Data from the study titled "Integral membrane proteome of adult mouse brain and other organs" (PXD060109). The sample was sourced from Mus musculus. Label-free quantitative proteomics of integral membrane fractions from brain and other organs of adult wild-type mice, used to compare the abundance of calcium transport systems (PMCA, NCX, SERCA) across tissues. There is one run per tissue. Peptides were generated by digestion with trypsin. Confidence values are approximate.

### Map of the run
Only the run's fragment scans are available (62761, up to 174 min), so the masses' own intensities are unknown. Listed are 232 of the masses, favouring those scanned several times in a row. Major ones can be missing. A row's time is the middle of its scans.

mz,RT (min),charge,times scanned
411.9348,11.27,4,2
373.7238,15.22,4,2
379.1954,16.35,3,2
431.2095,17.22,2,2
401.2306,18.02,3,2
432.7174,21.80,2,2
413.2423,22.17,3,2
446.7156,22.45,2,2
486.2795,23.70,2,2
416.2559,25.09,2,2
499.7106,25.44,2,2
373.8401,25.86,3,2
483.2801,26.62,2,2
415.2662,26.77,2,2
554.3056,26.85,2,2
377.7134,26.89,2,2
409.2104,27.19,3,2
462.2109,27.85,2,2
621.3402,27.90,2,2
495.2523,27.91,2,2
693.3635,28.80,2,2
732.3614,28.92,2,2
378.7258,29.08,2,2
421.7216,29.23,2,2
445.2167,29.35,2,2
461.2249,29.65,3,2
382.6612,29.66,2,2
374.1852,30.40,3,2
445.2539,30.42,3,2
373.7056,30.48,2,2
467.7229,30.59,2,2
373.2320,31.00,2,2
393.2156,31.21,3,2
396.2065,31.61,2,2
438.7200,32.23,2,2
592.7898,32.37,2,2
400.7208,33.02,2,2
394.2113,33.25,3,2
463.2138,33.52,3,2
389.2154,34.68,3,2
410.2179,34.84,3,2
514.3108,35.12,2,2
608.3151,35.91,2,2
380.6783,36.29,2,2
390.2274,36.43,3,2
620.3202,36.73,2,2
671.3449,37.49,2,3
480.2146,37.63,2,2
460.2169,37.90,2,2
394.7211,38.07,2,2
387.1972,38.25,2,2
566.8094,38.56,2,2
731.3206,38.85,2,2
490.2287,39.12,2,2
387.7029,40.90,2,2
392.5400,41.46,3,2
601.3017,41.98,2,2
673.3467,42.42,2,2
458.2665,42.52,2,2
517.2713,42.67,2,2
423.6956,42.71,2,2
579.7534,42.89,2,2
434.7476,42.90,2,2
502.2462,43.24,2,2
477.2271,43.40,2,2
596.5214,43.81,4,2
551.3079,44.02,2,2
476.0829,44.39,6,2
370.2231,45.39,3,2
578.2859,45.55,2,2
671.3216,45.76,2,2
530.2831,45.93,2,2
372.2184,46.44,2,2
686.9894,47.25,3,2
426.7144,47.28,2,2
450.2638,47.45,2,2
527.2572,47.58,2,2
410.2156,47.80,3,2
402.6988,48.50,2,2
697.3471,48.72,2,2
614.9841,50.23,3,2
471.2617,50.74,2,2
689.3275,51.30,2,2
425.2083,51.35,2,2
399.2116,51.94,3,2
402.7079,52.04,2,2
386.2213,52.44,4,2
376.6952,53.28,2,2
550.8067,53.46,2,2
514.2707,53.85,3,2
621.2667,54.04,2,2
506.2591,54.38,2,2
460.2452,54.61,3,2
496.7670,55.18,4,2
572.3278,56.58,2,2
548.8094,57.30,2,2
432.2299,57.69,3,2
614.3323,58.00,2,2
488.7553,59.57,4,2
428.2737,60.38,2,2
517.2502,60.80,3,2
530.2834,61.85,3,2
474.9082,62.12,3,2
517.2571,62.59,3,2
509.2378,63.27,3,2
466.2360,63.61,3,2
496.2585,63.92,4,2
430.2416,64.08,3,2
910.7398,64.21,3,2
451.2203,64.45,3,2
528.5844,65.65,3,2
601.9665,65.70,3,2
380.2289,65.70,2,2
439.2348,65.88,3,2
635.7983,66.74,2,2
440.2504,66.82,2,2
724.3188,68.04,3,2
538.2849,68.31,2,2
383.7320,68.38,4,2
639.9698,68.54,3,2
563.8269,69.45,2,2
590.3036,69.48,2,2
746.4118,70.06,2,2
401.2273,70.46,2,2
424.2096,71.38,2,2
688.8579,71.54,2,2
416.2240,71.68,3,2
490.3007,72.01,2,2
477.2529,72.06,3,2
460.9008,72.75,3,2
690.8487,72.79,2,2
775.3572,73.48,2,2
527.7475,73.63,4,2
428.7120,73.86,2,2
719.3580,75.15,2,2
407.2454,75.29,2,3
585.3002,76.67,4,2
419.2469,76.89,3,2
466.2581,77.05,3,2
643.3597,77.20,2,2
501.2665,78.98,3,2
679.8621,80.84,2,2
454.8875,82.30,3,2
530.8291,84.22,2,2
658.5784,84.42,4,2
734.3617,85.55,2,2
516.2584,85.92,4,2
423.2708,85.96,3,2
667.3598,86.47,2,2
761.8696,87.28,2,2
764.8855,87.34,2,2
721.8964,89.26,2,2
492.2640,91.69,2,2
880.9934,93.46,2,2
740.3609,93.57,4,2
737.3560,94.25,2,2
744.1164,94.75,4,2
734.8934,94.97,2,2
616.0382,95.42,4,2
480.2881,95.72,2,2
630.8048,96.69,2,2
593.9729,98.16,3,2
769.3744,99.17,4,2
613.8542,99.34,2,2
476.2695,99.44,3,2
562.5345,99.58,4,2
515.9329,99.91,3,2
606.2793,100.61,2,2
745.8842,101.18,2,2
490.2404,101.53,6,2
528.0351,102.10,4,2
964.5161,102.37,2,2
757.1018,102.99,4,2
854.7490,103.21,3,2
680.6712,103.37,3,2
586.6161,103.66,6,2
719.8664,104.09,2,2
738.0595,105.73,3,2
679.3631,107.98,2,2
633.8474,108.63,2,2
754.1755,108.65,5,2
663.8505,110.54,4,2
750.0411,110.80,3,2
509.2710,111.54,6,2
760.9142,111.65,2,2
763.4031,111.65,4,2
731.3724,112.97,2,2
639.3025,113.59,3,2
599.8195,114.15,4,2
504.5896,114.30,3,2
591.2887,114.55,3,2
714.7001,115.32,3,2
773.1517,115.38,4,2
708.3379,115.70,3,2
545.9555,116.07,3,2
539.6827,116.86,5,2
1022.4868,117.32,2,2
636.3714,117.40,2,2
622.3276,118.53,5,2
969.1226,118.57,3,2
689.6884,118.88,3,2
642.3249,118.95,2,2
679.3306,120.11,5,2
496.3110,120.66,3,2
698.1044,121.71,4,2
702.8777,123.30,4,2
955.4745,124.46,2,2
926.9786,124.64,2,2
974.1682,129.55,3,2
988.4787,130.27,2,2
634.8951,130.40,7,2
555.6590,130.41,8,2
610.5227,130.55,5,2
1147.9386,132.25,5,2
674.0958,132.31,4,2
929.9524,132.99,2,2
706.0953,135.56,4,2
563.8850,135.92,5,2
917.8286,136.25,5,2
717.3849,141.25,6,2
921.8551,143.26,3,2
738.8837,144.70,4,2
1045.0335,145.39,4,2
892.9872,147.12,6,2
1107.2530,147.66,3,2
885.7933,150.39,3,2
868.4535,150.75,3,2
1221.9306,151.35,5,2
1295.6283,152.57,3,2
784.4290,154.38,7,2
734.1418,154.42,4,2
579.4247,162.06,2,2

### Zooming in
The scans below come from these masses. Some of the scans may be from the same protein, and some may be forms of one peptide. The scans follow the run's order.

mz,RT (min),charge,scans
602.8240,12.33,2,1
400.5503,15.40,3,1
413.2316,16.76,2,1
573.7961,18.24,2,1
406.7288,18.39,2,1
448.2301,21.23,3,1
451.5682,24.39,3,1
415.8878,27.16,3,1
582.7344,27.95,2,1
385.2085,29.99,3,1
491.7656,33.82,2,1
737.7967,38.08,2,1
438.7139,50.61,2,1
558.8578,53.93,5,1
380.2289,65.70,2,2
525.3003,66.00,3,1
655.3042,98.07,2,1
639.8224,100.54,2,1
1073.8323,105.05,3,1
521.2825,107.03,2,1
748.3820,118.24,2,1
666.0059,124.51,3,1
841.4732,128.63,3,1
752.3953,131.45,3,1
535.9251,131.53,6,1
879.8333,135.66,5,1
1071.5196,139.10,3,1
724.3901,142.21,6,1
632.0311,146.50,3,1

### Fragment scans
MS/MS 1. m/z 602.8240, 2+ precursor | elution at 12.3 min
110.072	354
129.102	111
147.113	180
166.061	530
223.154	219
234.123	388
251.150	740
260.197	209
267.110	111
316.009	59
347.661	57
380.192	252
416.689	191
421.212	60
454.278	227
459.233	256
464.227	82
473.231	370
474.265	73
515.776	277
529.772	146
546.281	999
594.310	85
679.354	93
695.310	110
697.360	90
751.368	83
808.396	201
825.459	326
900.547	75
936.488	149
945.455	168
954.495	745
Best match: IHEKQDGHIK
Estimated confidence: very high, 99%
From: Signal peptidase complex catalytic subunit SEC11A (Sec11a, Q9R0P6)
Explained peaks: 110.072 is Imm-H | 129.102 is y1-18 | 147.113 is y1 | 223.154 is a2 | 251.150 is b2 | 260.197 is y2 | 267.110 is internal-HE | 380.192 is b3 | 454.278 is y4 | 464.227 is b8-18^2 | 473.231 is b8^2 | 529.772 is b9^2 | 546.281 is y9^2 | 594.310 is prec-17^2 | 679.354 is y6-18 | 697.360 is y6 | 751.368 is b6 | 808.396 is b7 | 825.459 is y7 | 936.488 is y8-18 | 945.455 is b8 | 954.495 is y8

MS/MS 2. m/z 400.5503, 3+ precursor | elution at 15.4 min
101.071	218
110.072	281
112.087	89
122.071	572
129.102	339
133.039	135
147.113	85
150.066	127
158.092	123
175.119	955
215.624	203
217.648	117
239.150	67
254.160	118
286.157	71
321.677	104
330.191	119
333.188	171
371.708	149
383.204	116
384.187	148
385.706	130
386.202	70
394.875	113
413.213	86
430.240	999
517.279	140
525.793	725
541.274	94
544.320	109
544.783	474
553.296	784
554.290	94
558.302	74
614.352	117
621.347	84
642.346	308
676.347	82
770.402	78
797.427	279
Best match: KE[Methyl]EGALQPASR
Estimated confidence: low, 40%
Also possible: KEE[Methyl]GALQPASR (low, 40%)
From: Mitogen-activated protein kinase kinase kinase 21 (Map3k21, Q8VDG6)
Explained peaks for the first candidate: 101.071 is Imm-Q | 112.087 is Imm-R-17 | 158.092 is y1-17 | 175.119 is y1 | 215.624 is y4^2 | 321.677 is b6^2 | 333.188 is y3 | 384.187 is internal-QPAS | 385.706 is b7^2 | 394.875 is prec-17^3 | 413.213 is y4-17 | 430.240 is y4 | 541.274 is y5-17 | 558.302 is y5 | 614.352 is a6 | 642.346 is b6 | 770.402 is b7

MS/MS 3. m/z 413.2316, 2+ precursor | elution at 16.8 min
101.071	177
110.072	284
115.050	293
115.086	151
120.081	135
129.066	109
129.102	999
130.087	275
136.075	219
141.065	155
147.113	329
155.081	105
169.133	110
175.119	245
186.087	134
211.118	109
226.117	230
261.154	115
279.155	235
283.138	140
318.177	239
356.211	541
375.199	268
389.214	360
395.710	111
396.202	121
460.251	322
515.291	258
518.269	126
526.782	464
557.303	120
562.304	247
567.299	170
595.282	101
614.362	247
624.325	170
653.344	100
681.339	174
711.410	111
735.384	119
Best match: NPVDRPK
Estimated confidence: very high, 99%
From: Ensconsin (Map7, O88735)
Explained peaks: 129.102 is y1-18 | 130.087 is y1-17 | 147.113 is y1 | 283.138 is b5-17^2 | 356.211 is y6^2 | 515.291 is y4 | 614.362 is y5 | 711.410 is y6
Apparently also in the isolation window: GGAARPNGPAAGNK/3 at m/z 413.22, with 115.050 is b2 | 186.087 is b3 | 261.154 is y2 | 318.177 is y3 | 389.214 is y4 | 460.251 is y5 | 557.303 is y6 | 681.339 is b8

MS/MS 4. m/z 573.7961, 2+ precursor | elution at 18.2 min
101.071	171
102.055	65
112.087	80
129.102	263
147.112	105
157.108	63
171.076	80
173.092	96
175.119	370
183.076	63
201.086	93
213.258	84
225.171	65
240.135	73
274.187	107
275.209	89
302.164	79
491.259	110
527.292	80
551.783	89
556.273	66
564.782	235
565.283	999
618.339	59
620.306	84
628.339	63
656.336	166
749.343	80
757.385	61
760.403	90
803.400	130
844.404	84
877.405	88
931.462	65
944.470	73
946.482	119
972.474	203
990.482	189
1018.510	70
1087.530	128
Best match: RLQEETSQR
Estimated confidence: very high, 99%
From: Pleckstrin homology-like domain family B member 2 (Phldb2, Q8K1N2)
Explained peaks: 101.071 is Imm-Q | 102.055 is Imm-E | 112.087 is Imm-R-17 | 157.108 is y1-18 | 175.119 is y1 | 491.259 is y4 | 527.292 is b4 | 564.782 is prec-18^2 | 565.283 is prec-17^2 | 620.306 is y5 | 628.339 is a5 | 656.336 is b5 | 749.343 is y6 | 757.385 is b6 | 844.404 is b7 | 877.405 is y7 | 972.474 is b8 | 990.482 is y8

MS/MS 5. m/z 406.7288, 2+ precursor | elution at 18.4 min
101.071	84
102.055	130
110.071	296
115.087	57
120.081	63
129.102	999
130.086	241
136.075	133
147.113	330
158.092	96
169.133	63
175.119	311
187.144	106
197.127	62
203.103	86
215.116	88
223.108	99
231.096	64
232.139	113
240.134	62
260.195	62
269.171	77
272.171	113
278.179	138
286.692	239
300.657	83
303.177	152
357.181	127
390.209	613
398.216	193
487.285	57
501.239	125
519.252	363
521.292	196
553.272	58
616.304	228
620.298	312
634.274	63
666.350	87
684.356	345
Best match: KYSSSLK
Estimated confidence: very high, 99%
From: Pleckstrin homology-like domain family B member 2 (Phldb2, Q8K1N2)
Explained peaks: 129.102 is y1-18 | 130.086 is y1-17 | 136.075 is Imm-Y | 147.113 is y1 | 260.195 is y2 | 398.216 is prec-17^2 | 521.292 is y5 | 666.350 is b6 | 684.356 is y6

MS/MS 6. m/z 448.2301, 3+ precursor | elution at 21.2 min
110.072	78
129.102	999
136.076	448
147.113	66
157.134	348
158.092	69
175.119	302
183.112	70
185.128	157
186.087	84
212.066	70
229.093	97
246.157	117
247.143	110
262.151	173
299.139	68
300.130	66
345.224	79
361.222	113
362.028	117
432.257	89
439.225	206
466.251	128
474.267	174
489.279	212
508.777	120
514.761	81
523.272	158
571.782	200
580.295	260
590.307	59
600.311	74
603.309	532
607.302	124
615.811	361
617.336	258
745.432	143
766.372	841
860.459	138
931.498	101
Best match: YYKENNVEKR
Estimated confidence: high, 90%
From: P2X purinoceptor 7 (P2rx7, Q9Z1M0)
Explained peaks: 136.076 is Imm-Y | 158.092 is y1-17 | 175.119 is y1 | 299.139 is a2 | 432.257 is y3 | 508.777 is y8^2 | 590.307 is y9^2
Apparently also in the isolation window: KYEEVAR/2 at m/z 447.74, with 246.157 is y2 | 345.224 is y3 | 474.267 is y4 | 603.309 is y5 | 766.372 is y6

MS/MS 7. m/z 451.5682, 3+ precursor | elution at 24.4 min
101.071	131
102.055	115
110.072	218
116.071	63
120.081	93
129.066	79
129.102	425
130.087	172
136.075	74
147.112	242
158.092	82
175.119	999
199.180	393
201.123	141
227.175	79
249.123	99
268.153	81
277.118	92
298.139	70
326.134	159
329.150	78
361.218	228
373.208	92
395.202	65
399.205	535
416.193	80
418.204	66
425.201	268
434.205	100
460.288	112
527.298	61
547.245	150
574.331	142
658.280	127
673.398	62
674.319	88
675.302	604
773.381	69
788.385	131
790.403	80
Best match: HKEPASENVSVR
Estimated confidence: very high, 98%
From: Pleckstrin homology-like domain family B member 2 (Phldb2, Q8K1N2)
Explained peaks: 102.055 is Imm-E | 110.072 is Imm-H | 158.092 is y1-17 | 175.119 is y1 | 298.139 is internal-EPA | 361.218 is y3 | 395.202 is b3 | 460.288 is y4 | 574.331 is y5 | 773.381 is y7-17 | 790.403 is y7

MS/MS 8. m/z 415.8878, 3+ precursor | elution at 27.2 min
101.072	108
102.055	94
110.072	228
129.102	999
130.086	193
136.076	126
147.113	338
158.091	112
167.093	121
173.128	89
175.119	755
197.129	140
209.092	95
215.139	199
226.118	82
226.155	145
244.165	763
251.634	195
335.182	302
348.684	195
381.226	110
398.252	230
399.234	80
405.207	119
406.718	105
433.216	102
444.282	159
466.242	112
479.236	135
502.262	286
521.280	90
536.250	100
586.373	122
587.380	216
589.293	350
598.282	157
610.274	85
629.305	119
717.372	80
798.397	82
Best match: unassigned

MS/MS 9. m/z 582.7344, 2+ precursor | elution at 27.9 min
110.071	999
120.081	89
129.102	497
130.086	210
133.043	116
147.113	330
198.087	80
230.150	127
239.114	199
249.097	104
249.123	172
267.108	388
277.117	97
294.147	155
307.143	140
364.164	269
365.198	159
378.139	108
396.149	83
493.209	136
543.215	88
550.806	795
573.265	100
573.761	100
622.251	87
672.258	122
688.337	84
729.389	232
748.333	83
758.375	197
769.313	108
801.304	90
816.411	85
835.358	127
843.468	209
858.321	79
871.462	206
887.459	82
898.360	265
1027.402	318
Best match: HEEFEEGC[Carbamidomethyl]K
Estimated confidence: very high, 99%
From: Glyoxalase domain-containing protein 4 (Glod4, Q9CPV4)
Explained peaks: 110.071 is Imm-H | 120.081 is Imm-F | 129.102 is y1-18 | 130.086 is y1-17 | 133.043 is Imm-C(cam) | 147.113 is y1 | 239.114 is a2 | 249.097 is b2-18 | 249.123 is internal-EF-28 | 267.108 is b2 | 277.117 is internal-EF | 307.143 is y2 | 364.164 is y3 | 378.139 is b3-18 | 396.149 is b3 | 493.209 is y4 | 543.215 is b4 | 622.251 is y5 | 672.258 is b5 | 769.313 is y6 | 801.304 is b6 | 858.321 is b7 | 898.360 is y7 | 1027.402 is y8

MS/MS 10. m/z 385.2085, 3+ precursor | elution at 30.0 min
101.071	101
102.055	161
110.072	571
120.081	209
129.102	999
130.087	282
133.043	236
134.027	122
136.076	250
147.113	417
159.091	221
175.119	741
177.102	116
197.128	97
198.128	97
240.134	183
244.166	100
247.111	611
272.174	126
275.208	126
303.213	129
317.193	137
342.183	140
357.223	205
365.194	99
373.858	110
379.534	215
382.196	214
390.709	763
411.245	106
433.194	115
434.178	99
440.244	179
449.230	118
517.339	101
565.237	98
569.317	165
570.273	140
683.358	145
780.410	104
Best match: QGQHWLEKK
Estimated confidence: high, 90%
From: Signal peptidase complex catalytic subunit SEC11A (Sec11a, Q9R0P6)
Explained peaks: 101.071 is a1 | 102.055 is Imm-E | 110.072 is Imm-H | 129.102 is y1-18 | 130.087 is y1-17 | 147.113 is y1 | 159.091 is Imm-W | 275.208 is y2 | 379.534 is prec-17^3 | 433.194 is b4-18 | 434.178 is b4-17 | 517.339 is y4

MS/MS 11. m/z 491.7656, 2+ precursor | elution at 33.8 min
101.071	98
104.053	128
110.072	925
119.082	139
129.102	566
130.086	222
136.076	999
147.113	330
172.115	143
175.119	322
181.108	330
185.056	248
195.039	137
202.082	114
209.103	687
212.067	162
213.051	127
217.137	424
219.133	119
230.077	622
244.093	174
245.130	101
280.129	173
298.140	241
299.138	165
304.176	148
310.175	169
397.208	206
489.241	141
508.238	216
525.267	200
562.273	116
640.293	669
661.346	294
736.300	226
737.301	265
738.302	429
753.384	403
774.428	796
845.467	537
Best match: HAIVIC[Carbamidomethyl]NR
Estimated confidence: very high, 99%
From: Coatomer subunit alpha (Copa, Q8CIE6)
Explained peaks: 110.072 is Imm-H | 175.119 is y1 | 181.108 is a2 | 209.103 is b2 | 304.176 is b3-18 | 562.273 is y4 | 661.346 is y5 | 774.428 is y6 | 845.467 is y7

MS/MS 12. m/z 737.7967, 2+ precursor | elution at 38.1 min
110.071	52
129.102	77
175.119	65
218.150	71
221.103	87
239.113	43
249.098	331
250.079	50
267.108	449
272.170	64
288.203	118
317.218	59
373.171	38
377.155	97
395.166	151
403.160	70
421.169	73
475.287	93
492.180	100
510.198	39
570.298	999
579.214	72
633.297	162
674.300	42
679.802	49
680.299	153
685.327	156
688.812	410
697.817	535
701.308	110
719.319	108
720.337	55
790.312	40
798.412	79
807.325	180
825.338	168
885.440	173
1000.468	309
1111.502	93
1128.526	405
Best match: unassigned

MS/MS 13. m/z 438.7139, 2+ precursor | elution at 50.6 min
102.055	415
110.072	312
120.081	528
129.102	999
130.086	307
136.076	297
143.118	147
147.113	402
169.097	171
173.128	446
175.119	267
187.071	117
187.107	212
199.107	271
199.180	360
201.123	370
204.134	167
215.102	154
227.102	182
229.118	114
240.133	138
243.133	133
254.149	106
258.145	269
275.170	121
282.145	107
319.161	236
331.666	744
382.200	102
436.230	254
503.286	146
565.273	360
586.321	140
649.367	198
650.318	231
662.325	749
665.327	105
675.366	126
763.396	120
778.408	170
Best match: TPTESWR
Estimated confidence: moderate, 70%
Also possible: EGLEC[Carbamidomethyl]LR (very low, 15%)
From: Uncharacterized protein (1600029I14Rik, Q9DAT0), if the peptide is right
Explained peaks for the first candidate: 102.055 is Imm-E | 175.119 is y1 | 199.107 is b2 | 282.145 is b3-18

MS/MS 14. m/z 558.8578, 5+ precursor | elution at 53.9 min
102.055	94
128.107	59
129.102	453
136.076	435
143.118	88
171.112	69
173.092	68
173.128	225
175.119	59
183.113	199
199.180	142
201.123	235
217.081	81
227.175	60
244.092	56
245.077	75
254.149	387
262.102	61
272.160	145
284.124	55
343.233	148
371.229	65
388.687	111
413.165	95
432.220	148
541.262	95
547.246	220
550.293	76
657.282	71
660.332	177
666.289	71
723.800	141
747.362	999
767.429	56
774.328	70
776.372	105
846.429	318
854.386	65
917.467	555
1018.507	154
Best match: LLKPGEEPSEYTDEEDTKDHSKQD
Estimated confidence: high, 90%
From: Membrane-associated progesterone receptor component 2 (Pgrmc2, Q80UU9)
Explained peaks: 102.055 is Imm-E | 136.076 is Imm-Y | 199.180 is a2 | 227.175 is b2 | 244.092 is y2-18 | 245.077 is y2-17 | 262.102 is y2 | 657.282 is y11-18^2 | 666.289 is y11^2 | 723.800 is y12^2 | 767.429 is b7 | 774.328 is y13^2

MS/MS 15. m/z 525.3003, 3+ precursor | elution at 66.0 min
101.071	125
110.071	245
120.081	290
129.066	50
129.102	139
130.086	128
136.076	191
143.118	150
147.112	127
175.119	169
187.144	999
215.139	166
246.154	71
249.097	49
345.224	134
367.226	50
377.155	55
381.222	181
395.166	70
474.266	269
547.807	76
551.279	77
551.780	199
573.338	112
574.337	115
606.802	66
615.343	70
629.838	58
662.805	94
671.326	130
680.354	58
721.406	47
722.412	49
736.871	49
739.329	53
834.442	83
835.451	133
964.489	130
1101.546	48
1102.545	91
Best match: unknown

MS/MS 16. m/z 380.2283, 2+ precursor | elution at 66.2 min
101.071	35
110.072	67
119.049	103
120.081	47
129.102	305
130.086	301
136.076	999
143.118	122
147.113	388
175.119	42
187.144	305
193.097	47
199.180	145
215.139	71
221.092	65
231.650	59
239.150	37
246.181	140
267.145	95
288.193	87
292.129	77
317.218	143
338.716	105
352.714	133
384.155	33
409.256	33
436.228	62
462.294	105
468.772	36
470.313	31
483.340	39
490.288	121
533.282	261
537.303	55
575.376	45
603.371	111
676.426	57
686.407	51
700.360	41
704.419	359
Best match: no reliable match

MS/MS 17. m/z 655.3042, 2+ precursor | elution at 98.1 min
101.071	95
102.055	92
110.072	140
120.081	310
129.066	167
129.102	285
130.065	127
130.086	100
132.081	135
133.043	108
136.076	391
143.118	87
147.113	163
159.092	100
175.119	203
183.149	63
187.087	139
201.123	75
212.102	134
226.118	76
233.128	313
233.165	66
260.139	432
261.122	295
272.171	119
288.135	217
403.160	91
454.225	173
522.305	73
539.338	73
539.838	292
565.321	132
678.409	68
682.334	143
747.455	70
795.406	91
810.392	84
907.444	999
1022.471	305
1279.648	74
Best match: TWDPQC[Carbamidomethyl]SIFR
Estimated confidence: very high, 99%
From: P2X purinoceptor 7 (P2rx7, Q9Z1M0)
Explained peaks: 101.071 is Imm-Q | 120.081 is Imm-F | 133.043 is Imm-C(cam) | 159.092 is Imm-W | 175.119 is y1 | 201.123 is internal-SI | 226.118 is internal-PQ | 260.139 is a2 | 288.135 is b2 | 403.160 is b3 | 454.225 is y7^2 | 522.305 is y4 | 682.334 is y5 | 810.392 is y6 | 907.444 is y7 | 1022.471 is y8

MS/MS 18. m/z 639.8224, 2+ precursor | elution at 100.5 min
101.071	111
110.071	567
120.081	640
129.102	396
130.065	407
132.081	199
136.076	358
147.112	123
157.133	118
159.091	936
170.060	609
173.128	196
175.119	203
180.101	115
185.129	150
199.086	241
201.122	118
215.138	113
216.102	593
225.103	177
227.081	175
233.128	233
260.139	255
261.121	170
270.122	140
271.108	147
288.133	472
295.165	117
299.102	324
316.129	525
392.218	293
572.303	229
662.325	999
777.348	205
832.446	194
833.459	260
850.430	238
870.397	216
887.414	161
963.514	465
Best match: WELSKDQPYL
Estimated confidence: high, 90%
From: NADH dehydrogenase [ubiquinone] 1 alpha subcomplex subunit 7 (Ndufa7, Q9Z1P6)
Explained peaks: 101.071 is Imm-Q | 136.076 is Imm-Y | 159.091 is Imm-W | 288.133 is a2 | 295.165 is y2 | 316.129 is b2 | 392.218 is y3 | 850.430 is y7 | 870.397 is b7-17 | 963.514 is y8

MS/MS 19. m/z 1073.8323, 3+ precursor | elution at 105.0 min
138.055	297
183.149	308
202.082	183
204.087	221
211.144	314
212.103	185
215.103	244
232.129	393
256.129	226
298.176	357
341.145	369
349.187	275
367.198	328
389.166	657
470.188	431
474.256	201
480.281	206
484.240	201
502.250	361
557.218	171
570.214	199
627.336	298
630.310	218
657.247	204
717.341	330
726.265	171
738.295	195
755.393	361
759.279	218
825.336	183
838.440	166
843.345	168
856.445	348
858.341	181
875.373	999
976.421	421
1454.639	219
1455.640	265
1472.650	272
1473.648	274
Best match: no reliable match

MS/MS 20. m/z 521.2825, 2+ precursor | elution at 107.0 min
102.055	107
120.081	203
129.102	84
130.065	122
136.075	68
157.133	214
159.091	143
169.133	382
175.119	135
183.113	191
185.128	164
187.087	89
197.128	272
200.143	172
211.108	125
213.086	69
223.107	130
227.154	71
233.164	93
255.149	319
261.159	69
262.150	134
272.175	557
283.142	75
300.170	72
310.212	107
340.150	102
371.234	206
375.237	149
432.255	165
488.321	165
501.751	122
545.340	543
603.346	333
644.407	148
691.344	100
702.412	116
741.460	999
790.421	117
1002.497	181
Best match: [Gln->pyro-Glu]-QVEVDLLSR
Estimated confidence: very high, 99%
From: Ceramide synthase 2 (Cers2, Q924Z4)
Explained peaks: 102.055 is Imm-E | 175.119 is y1 | 183.113 is a2 | 211.108 is b2 | 262.150 is y2 | 340.150 is b3 | 375.237 is y3 | 488.321 is y4 | 603.346 is y5 | 702.412 is y6

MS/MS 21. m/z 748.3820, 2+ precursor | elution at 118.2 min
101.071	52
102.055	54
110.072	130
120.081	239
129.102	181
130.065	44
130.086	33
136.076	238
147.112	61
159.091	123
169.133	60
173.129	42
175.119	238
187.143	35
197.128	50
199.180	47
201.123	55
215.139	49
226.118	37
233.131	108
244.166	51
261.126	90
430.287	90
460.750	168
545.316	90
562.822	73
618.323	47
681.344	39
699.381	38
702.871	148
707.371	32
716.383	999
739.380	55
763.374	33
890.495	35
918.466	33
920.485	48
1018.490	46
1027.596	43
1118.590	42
Best match: M[Oxidation]LSLDFLDDVRR
Estimated confidence: high, 90%
From: Signal peptidase complex catalytic subunit SEC11A (Sec11a, Q9R0P6)
Explained peaks: 120.081 is Imm-F | 175.119 is y1 | 197.128 is b2-64 | 233.131 is a2 | 261.126 is b2 | 430.287 is y3 | 460.750 is y7^2 | 545.316 is y4 | 618.323 is y10^2 | 716.383 is prec-64^2 | 739.380 is prec-18^2 | 920.485 is y7 | 1018.490 is y8-17

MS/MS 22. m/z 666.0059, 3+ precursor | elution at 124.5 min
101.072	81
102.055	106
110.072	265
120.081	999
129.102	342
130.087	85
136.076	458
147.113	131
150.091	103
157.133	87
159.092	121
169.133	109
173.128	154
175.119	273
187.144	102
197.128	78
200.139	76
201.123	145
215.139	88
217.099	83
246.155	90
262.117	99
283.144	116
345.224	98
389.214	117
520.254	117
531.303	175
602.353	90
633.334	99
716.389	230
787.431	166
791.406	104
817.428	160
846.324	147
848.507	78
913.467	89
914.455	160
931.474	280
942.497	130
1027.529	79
Best match: FNGTIASFNINTNAWVAR
Estimated confidence: high, 90%
From: Lysophospholipid acyltransferase 5 (Lpcat3, Q91V01)
Explained peaks: 120.081 is Imm-F | 159.092 is Imm-W | 175.119 is y1 | 187.144 is internal-TI-28 | 197.128 is internal-TI-18 | 215.139 is internal-TI | 246.155 is y2 | 262.117 is b2 | 345.224 is y3 | 531.303 is y4 | 716.389 is y6 | 817.428 is y7 | 913.467 is y8-18 | 914.455 is y8-17 | 931.474 is y8 | 1027.529 is y9-17

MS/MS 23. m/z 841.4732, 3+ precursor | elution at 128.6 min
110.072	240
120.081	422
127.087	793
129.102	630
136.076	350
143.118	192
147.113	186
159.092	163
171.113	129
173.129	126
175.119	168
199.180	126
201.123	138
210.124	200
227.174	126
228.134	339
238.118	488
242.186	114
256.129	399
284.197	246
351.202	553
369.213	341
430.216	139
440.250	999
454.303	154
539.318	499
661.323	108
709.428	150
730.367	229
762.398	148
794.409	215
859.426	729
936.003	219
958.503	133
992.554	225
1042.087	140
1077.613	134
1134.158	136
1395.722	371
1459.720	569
Best match: TLPQVSPKTPPPMAPK[Methyl]TPPPTTPK
Estimated confidence: very low, 35%
From: Synaptopodin 2-like protein (Synpo2l, Q8BWB1), if the peptide is right
Explained peaks: 129.102 is y1-18 | 147.113 is y1 | 284.197 is a3 | 369.213 is y7^2 | 440.250 is b4 | 539.318 is b5 | 992.554 is y19^2 | 1042.087 is y20^2

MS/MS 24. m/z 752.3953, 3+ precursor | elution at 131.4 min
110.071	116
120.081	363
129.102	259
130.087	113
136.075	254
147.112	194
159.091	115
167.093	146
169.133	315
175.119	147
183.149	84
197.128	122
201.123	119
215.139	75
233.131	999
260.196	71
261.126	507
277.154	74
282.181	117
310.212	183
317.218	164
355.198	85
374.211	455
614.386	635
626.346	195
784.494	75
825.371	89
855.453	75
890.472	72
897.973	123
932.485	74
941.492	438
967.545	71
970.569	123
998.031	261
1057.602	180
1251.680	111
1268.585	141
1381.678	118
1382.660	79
Best match: M[Oxidation]LISSEDVLH[Carbamidomethyl]SWAVPSLGLK
Estimated confidence: high, 90%
From: Cytochrome c oxidase subunit 2 (Mtco2, P00405)
Explained peaks: 110.071 is Imm-H | 129.102 is y1-18 | 130.087 is y1-17 | 147.112 is y1 | 159.091 is Imm-W | 197.128 is b2-64 | 201.123 is internal-IS | 233.131 is a2 | 260.196 is y2 | 261.126 is b2 | 310.212 is b3-64 | 317.218 is y3 | 355.198 is internal-AVPS | 374.211 is b3 | 614.386 is y6 | 626.346 is y11^2 | 784.494 is y8 | 897.973 is y16^2 | 932.485 is y17-18^2 | 941.492 is y17^2 | 970.569 is y9 | 998.031 is y18^2 | 1057.602 is y10 | 1251.680 is y11

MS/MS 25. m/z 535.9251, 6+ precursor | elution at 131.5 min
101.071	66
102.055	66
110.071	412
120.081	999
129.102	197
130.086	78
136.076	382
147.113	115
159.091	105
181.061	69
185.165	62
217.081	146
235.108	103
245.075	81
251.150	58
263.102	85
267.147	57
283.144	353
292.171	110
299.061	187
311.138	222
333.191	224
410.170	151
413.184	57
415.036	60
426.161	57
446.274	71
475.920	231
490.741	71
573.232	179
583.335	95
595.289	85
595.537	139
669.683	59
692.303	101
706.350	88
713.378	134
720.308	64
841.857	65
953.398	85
Best match: YFFDFLDEQAEKHDIRDEDTIHIWK
Estimated confidence: high, 90%
From: Plexin-B2 (Plxnb2, B2RXS4)
Explained peaks: 101.071 is Imm-Q | 102.055 is Imm-E | 110.071 is Imm-H | 120.081 is Imm-F | 129.102 is y1-18 | 130.086 is y1-17 | 136.076 is Imm-Y | 147.113 is y1 | 159.091 is Imm-W | 217.081 is internal-DT | 235.108 is internal-FD-28 | 245.075 is internal-DE | 251.150 is internal-IH | 263.102 is internal-FD | 283.144 is a2 | 292.171 is y4^2 | 311.138 is b2 | 333.191 is y2 | 410.170 is internal-FFD | 446.274 is y3 | 475.920 is y11^3 | 573.232 is b4 | 583.335 is y4 | 692.303 is a5 | 713.378 is y11^2 | 720.308 is b5

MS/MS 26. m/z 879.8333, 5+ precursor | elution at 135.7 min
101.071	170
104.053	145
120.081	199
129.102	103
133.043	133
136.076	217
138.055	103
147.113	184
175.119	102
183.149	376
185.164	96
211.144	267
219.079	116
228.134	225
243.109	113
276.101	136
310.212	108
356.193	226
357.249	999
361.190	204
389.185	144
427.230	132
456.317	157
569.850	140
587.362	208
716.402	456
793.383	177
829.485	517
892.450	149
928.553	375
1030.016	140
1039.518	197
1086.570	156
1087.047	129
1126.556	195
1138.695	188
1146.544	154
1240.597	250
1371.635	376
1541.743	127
Best match: LNQATVTSNRPGLFYGQC[Carbamidomethyl]SEIC[Carbamidomethyl]GSNHSFMPIVLEMVPLK
Estimated confidence: high, 90%
From: Cytochrome c oxidase subunit 2 (Mtco2, P00405)
Explained peaks: 101.071 is Imm-Q | 104.053 is Imm-M | 120.081 is Imm-F | 129.102 is y1-18 | 133.043 is Imm-C(cam) | 136.076 is Imm-Y | 147.113 is y1 | 183.149 is internal-PI-28 | 211.144 is internal-PI | 228.134 is b2 | 243.109 is internal-NQ | 310.212 is internal-PIV | 356.193 is b3 | 357.249 is y3 | 427.230 is b4 | 456.317 is y4 | 569.850 is y10^2 | 587.362 is y5 | 716.402 is y6 | 829.485 is y7 | 928.553 is y8 | 1030.016 is y18^2 | 1138.695 is y10

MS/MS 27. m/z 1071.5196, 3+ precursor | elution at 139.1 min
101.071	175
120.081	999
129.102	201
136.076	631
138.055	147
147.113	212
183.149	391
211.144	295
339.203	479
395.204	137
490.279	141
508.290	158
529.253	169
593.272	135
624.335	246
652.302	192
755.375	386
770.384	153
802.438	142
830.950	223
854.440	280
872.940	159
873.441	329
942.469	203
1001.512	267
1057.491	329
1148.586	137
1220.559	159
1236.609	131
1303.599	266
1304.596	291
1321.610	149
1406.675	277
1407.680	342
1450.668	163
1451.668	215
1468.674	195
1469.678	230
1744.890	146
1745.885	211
Best match: LGHSIFDTADYTFPLQGNSFFVMTNYVK
Estimated confidence: very high, 99%
From: P2X purinoceptor 7 (P2rx7, Q9Z1M0)
Explained peaks: 101.071 is Imm-Q | 120.081 is Imm-F | 129.102 is y1-18 | 136.076 is Imm-Y | 147.113 is y1 | 183.149 is internal-PL-28 | 211.144 is internal-PL | 339.203 is internal-PLQ | 395.204 is b4 | 490.279 is b5-18 | 508.290 is b5 | 529.253 is b10^2 | 624.335 is y5 | 652.302 is b12-18^2 | 755.375 is y6 | 770.384 is b7 | 854.440 is y7 | 872.940 is y15^2 | 873.441 is y15^2 isotope | 942.469 is b9 | 1001.512 is y8 | 1057.491 is b10 | 1148.586 is y9 | 1220.559 is b11 | 1303.599 is b12-18 | 1304.596 is b12-18 isotope | 1321.610 is b12 | 1406.675 is y12 | 1407.680 is y12 isotope | 1450.668 is b13-18 | 1451.668 is b13-18 isotope | 1468.674 is b13 | 1469.678 is b13 isotope

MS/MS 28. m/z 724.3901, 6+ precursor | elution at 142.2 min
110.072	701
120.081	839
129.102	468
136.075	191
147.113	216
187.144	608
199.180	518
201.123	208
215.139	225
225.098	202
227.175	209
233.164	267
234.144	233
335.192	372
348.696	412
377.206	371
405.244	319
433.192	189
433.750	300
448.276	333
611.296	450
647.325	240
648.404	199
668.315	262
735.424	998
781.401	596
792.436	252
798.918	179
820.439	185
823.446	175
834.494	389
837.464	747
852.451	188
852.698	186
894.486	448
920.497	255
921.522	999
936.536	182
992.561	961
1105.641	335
Best match: unknown

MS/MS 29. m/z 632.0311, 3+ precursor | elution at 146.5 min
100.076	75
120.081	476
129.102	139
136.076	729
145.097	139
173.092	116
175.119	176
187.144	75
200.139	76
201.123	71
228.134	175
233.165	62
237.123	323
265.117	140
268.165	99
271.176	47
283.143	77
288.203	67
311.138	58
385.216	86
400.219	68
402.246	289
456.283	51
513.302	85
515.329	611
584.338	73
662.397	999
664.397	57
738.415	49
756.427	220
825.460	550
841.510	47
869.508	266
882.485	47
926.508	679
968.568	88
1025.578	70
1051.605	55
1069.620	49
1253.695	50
Best match: ATLNLKDLVTYFLNLR
Estimated confidence: very high, 99%
From: Acid sphingomyelinase-like phosphodiesterase 3b (Smpdl3b, P58242)
Explained peaks: 120.081 is Imm-F | 136.076 is Imm-Y | 145.097 is a2 | 173.092 is b2 | 175.119 is y1 | 200.139 is internal-LN-28 | 201.123 is internal-VT | 228.134 is internal-LN | 237.123 is internal-TY-28 | 265.117 is internal-TY | 268.165 is b3-18 | 271.176 is y2-17 | 283.143 is internal-YF-28 | 288.203 is y2 | 311.138 is internal-YF | 385.216 is y3-17 | 400.219 is b4 | 402.246 is y3 | 456.283 is internal-KDLV | 513.302 is b5 | 515.329 is y4 | 662.397 is y5 | 738.415 is b7-18 | 756.427 is b7 | 825.460 is y6 | 841.510 is a8 | 869.508 is b8 | 926.508 is y7 | 968.568 is b9 | 1025.578 is y8 | 1051.605 is b10-18 | 1069.620 is b10 | 1253.695 is y10

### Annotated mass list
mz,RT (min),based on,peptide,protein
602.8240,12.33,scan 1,IHEKQDGHIK,Sec11a
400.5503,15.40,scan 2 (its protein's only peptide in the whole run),KE[Methyl]EGALQPASR (site uncertain),Map3k21 (rests on one peptide)
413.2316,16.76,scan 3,NPVDRPK,Map7
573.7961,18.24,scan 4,RLQEETSQR,Phldb2
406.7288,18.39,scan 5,KYSSSLK,Phldb2
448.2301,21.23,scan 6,YYKENNVEKR,P2rx7
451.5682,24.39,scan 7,HKEPASENVSVR,Phldb2
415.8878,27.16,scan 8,unknown,-
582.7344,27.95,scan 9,HEEFEEGC[Carbamidomethyl]K,Glod4
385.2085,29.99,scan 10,QGQHWLEKK,Sec11a
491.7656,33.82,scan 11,HAIVIC[Carbamidomethyl]NR,Copa
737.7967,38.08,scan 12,unknown,-
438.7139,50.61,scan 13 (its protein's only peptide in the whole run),TPTESWR (uncertain),"Uncharacterized protein (Q9DAT0), if the peptide is right (rests on one peptide)"
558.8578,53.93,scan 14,LLKPGEEPSEYTDEEDTKDHSKQD,Pgrmc2
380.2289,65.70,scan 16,unknown,-
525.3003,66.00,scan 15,unknown,-
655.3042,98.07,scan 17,TWDPQC[Carbamidomethyl]SIFR,P2rx7
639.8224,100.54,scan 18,WELSKDQPYL,Ndufa7
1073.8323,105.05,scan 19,unknown,-
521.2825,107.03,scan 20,[Gln->pyro-Glu]-QVEVDLLSR,Cers2
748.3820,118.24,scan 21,M[Oxidation]LSLDFLDDVRR,Sec11a
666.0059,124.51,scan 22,FNGTIASFNINTNAWVAR,Lpcat3
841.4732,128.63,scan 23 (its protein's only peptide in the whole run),TLPQVSPKTPPPMAPK[Methyl]TPPPTTPK (only a guess),"Synpo2l, if the peptide is right (rests on one peptide)"
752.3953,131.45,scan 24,M[Oxidation]LISSEDVLH[Carbamidomethyl]SWAVPSLGLK,Mtco2
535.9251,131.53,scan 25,YFFDFLDEQAEKHDIRDEDTIHIWK,Plxnb2
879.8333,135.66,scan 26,LNQATVTSNRPGLFYGQC[Carbamidomethyl]SEIC[Carbamidomethyl]GSNHSFMPIVLEMVPLK,Mtco2
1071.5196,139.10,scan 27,LGHSIFDTADYTFPLQGNSFFVMTNYVK,P2rx7
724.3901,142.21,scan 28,unknown,-
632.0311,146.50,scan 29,ATLNLKDLVTYFLNLR,Smpdl3b

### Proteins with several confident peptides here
- Scans 1, 10 and 21: 3 peptides of Signal peptidase complex catalytic subunit SEC11A (Sec11a, Q9R0P6). These scans cover residues 1-12, 101-110 and 128-136 of its 179 residues.
- Scans 4, 5 and 7: 3 peptides of Pleckstrin homology-like domain family B member 2 (Phldb2, Q8K1N2). These scans cover residues 42-48, 225-236 and 1076-1084 of its 1249 residues.
- Scans 6, 17 and 27: 3 peptides of P2X purinoceptor 7 (P2rx7, Q9Z1M0). These scans cover residues 83-110, 221-230 and 298-307 of its 595 residues.
- Scans 24 and 26: 2 peptides of Cytochrome c oxidase subunit 2 (Mtco2, P00405). These scans cover residues 152-171 and 179-217 of its 227 residues.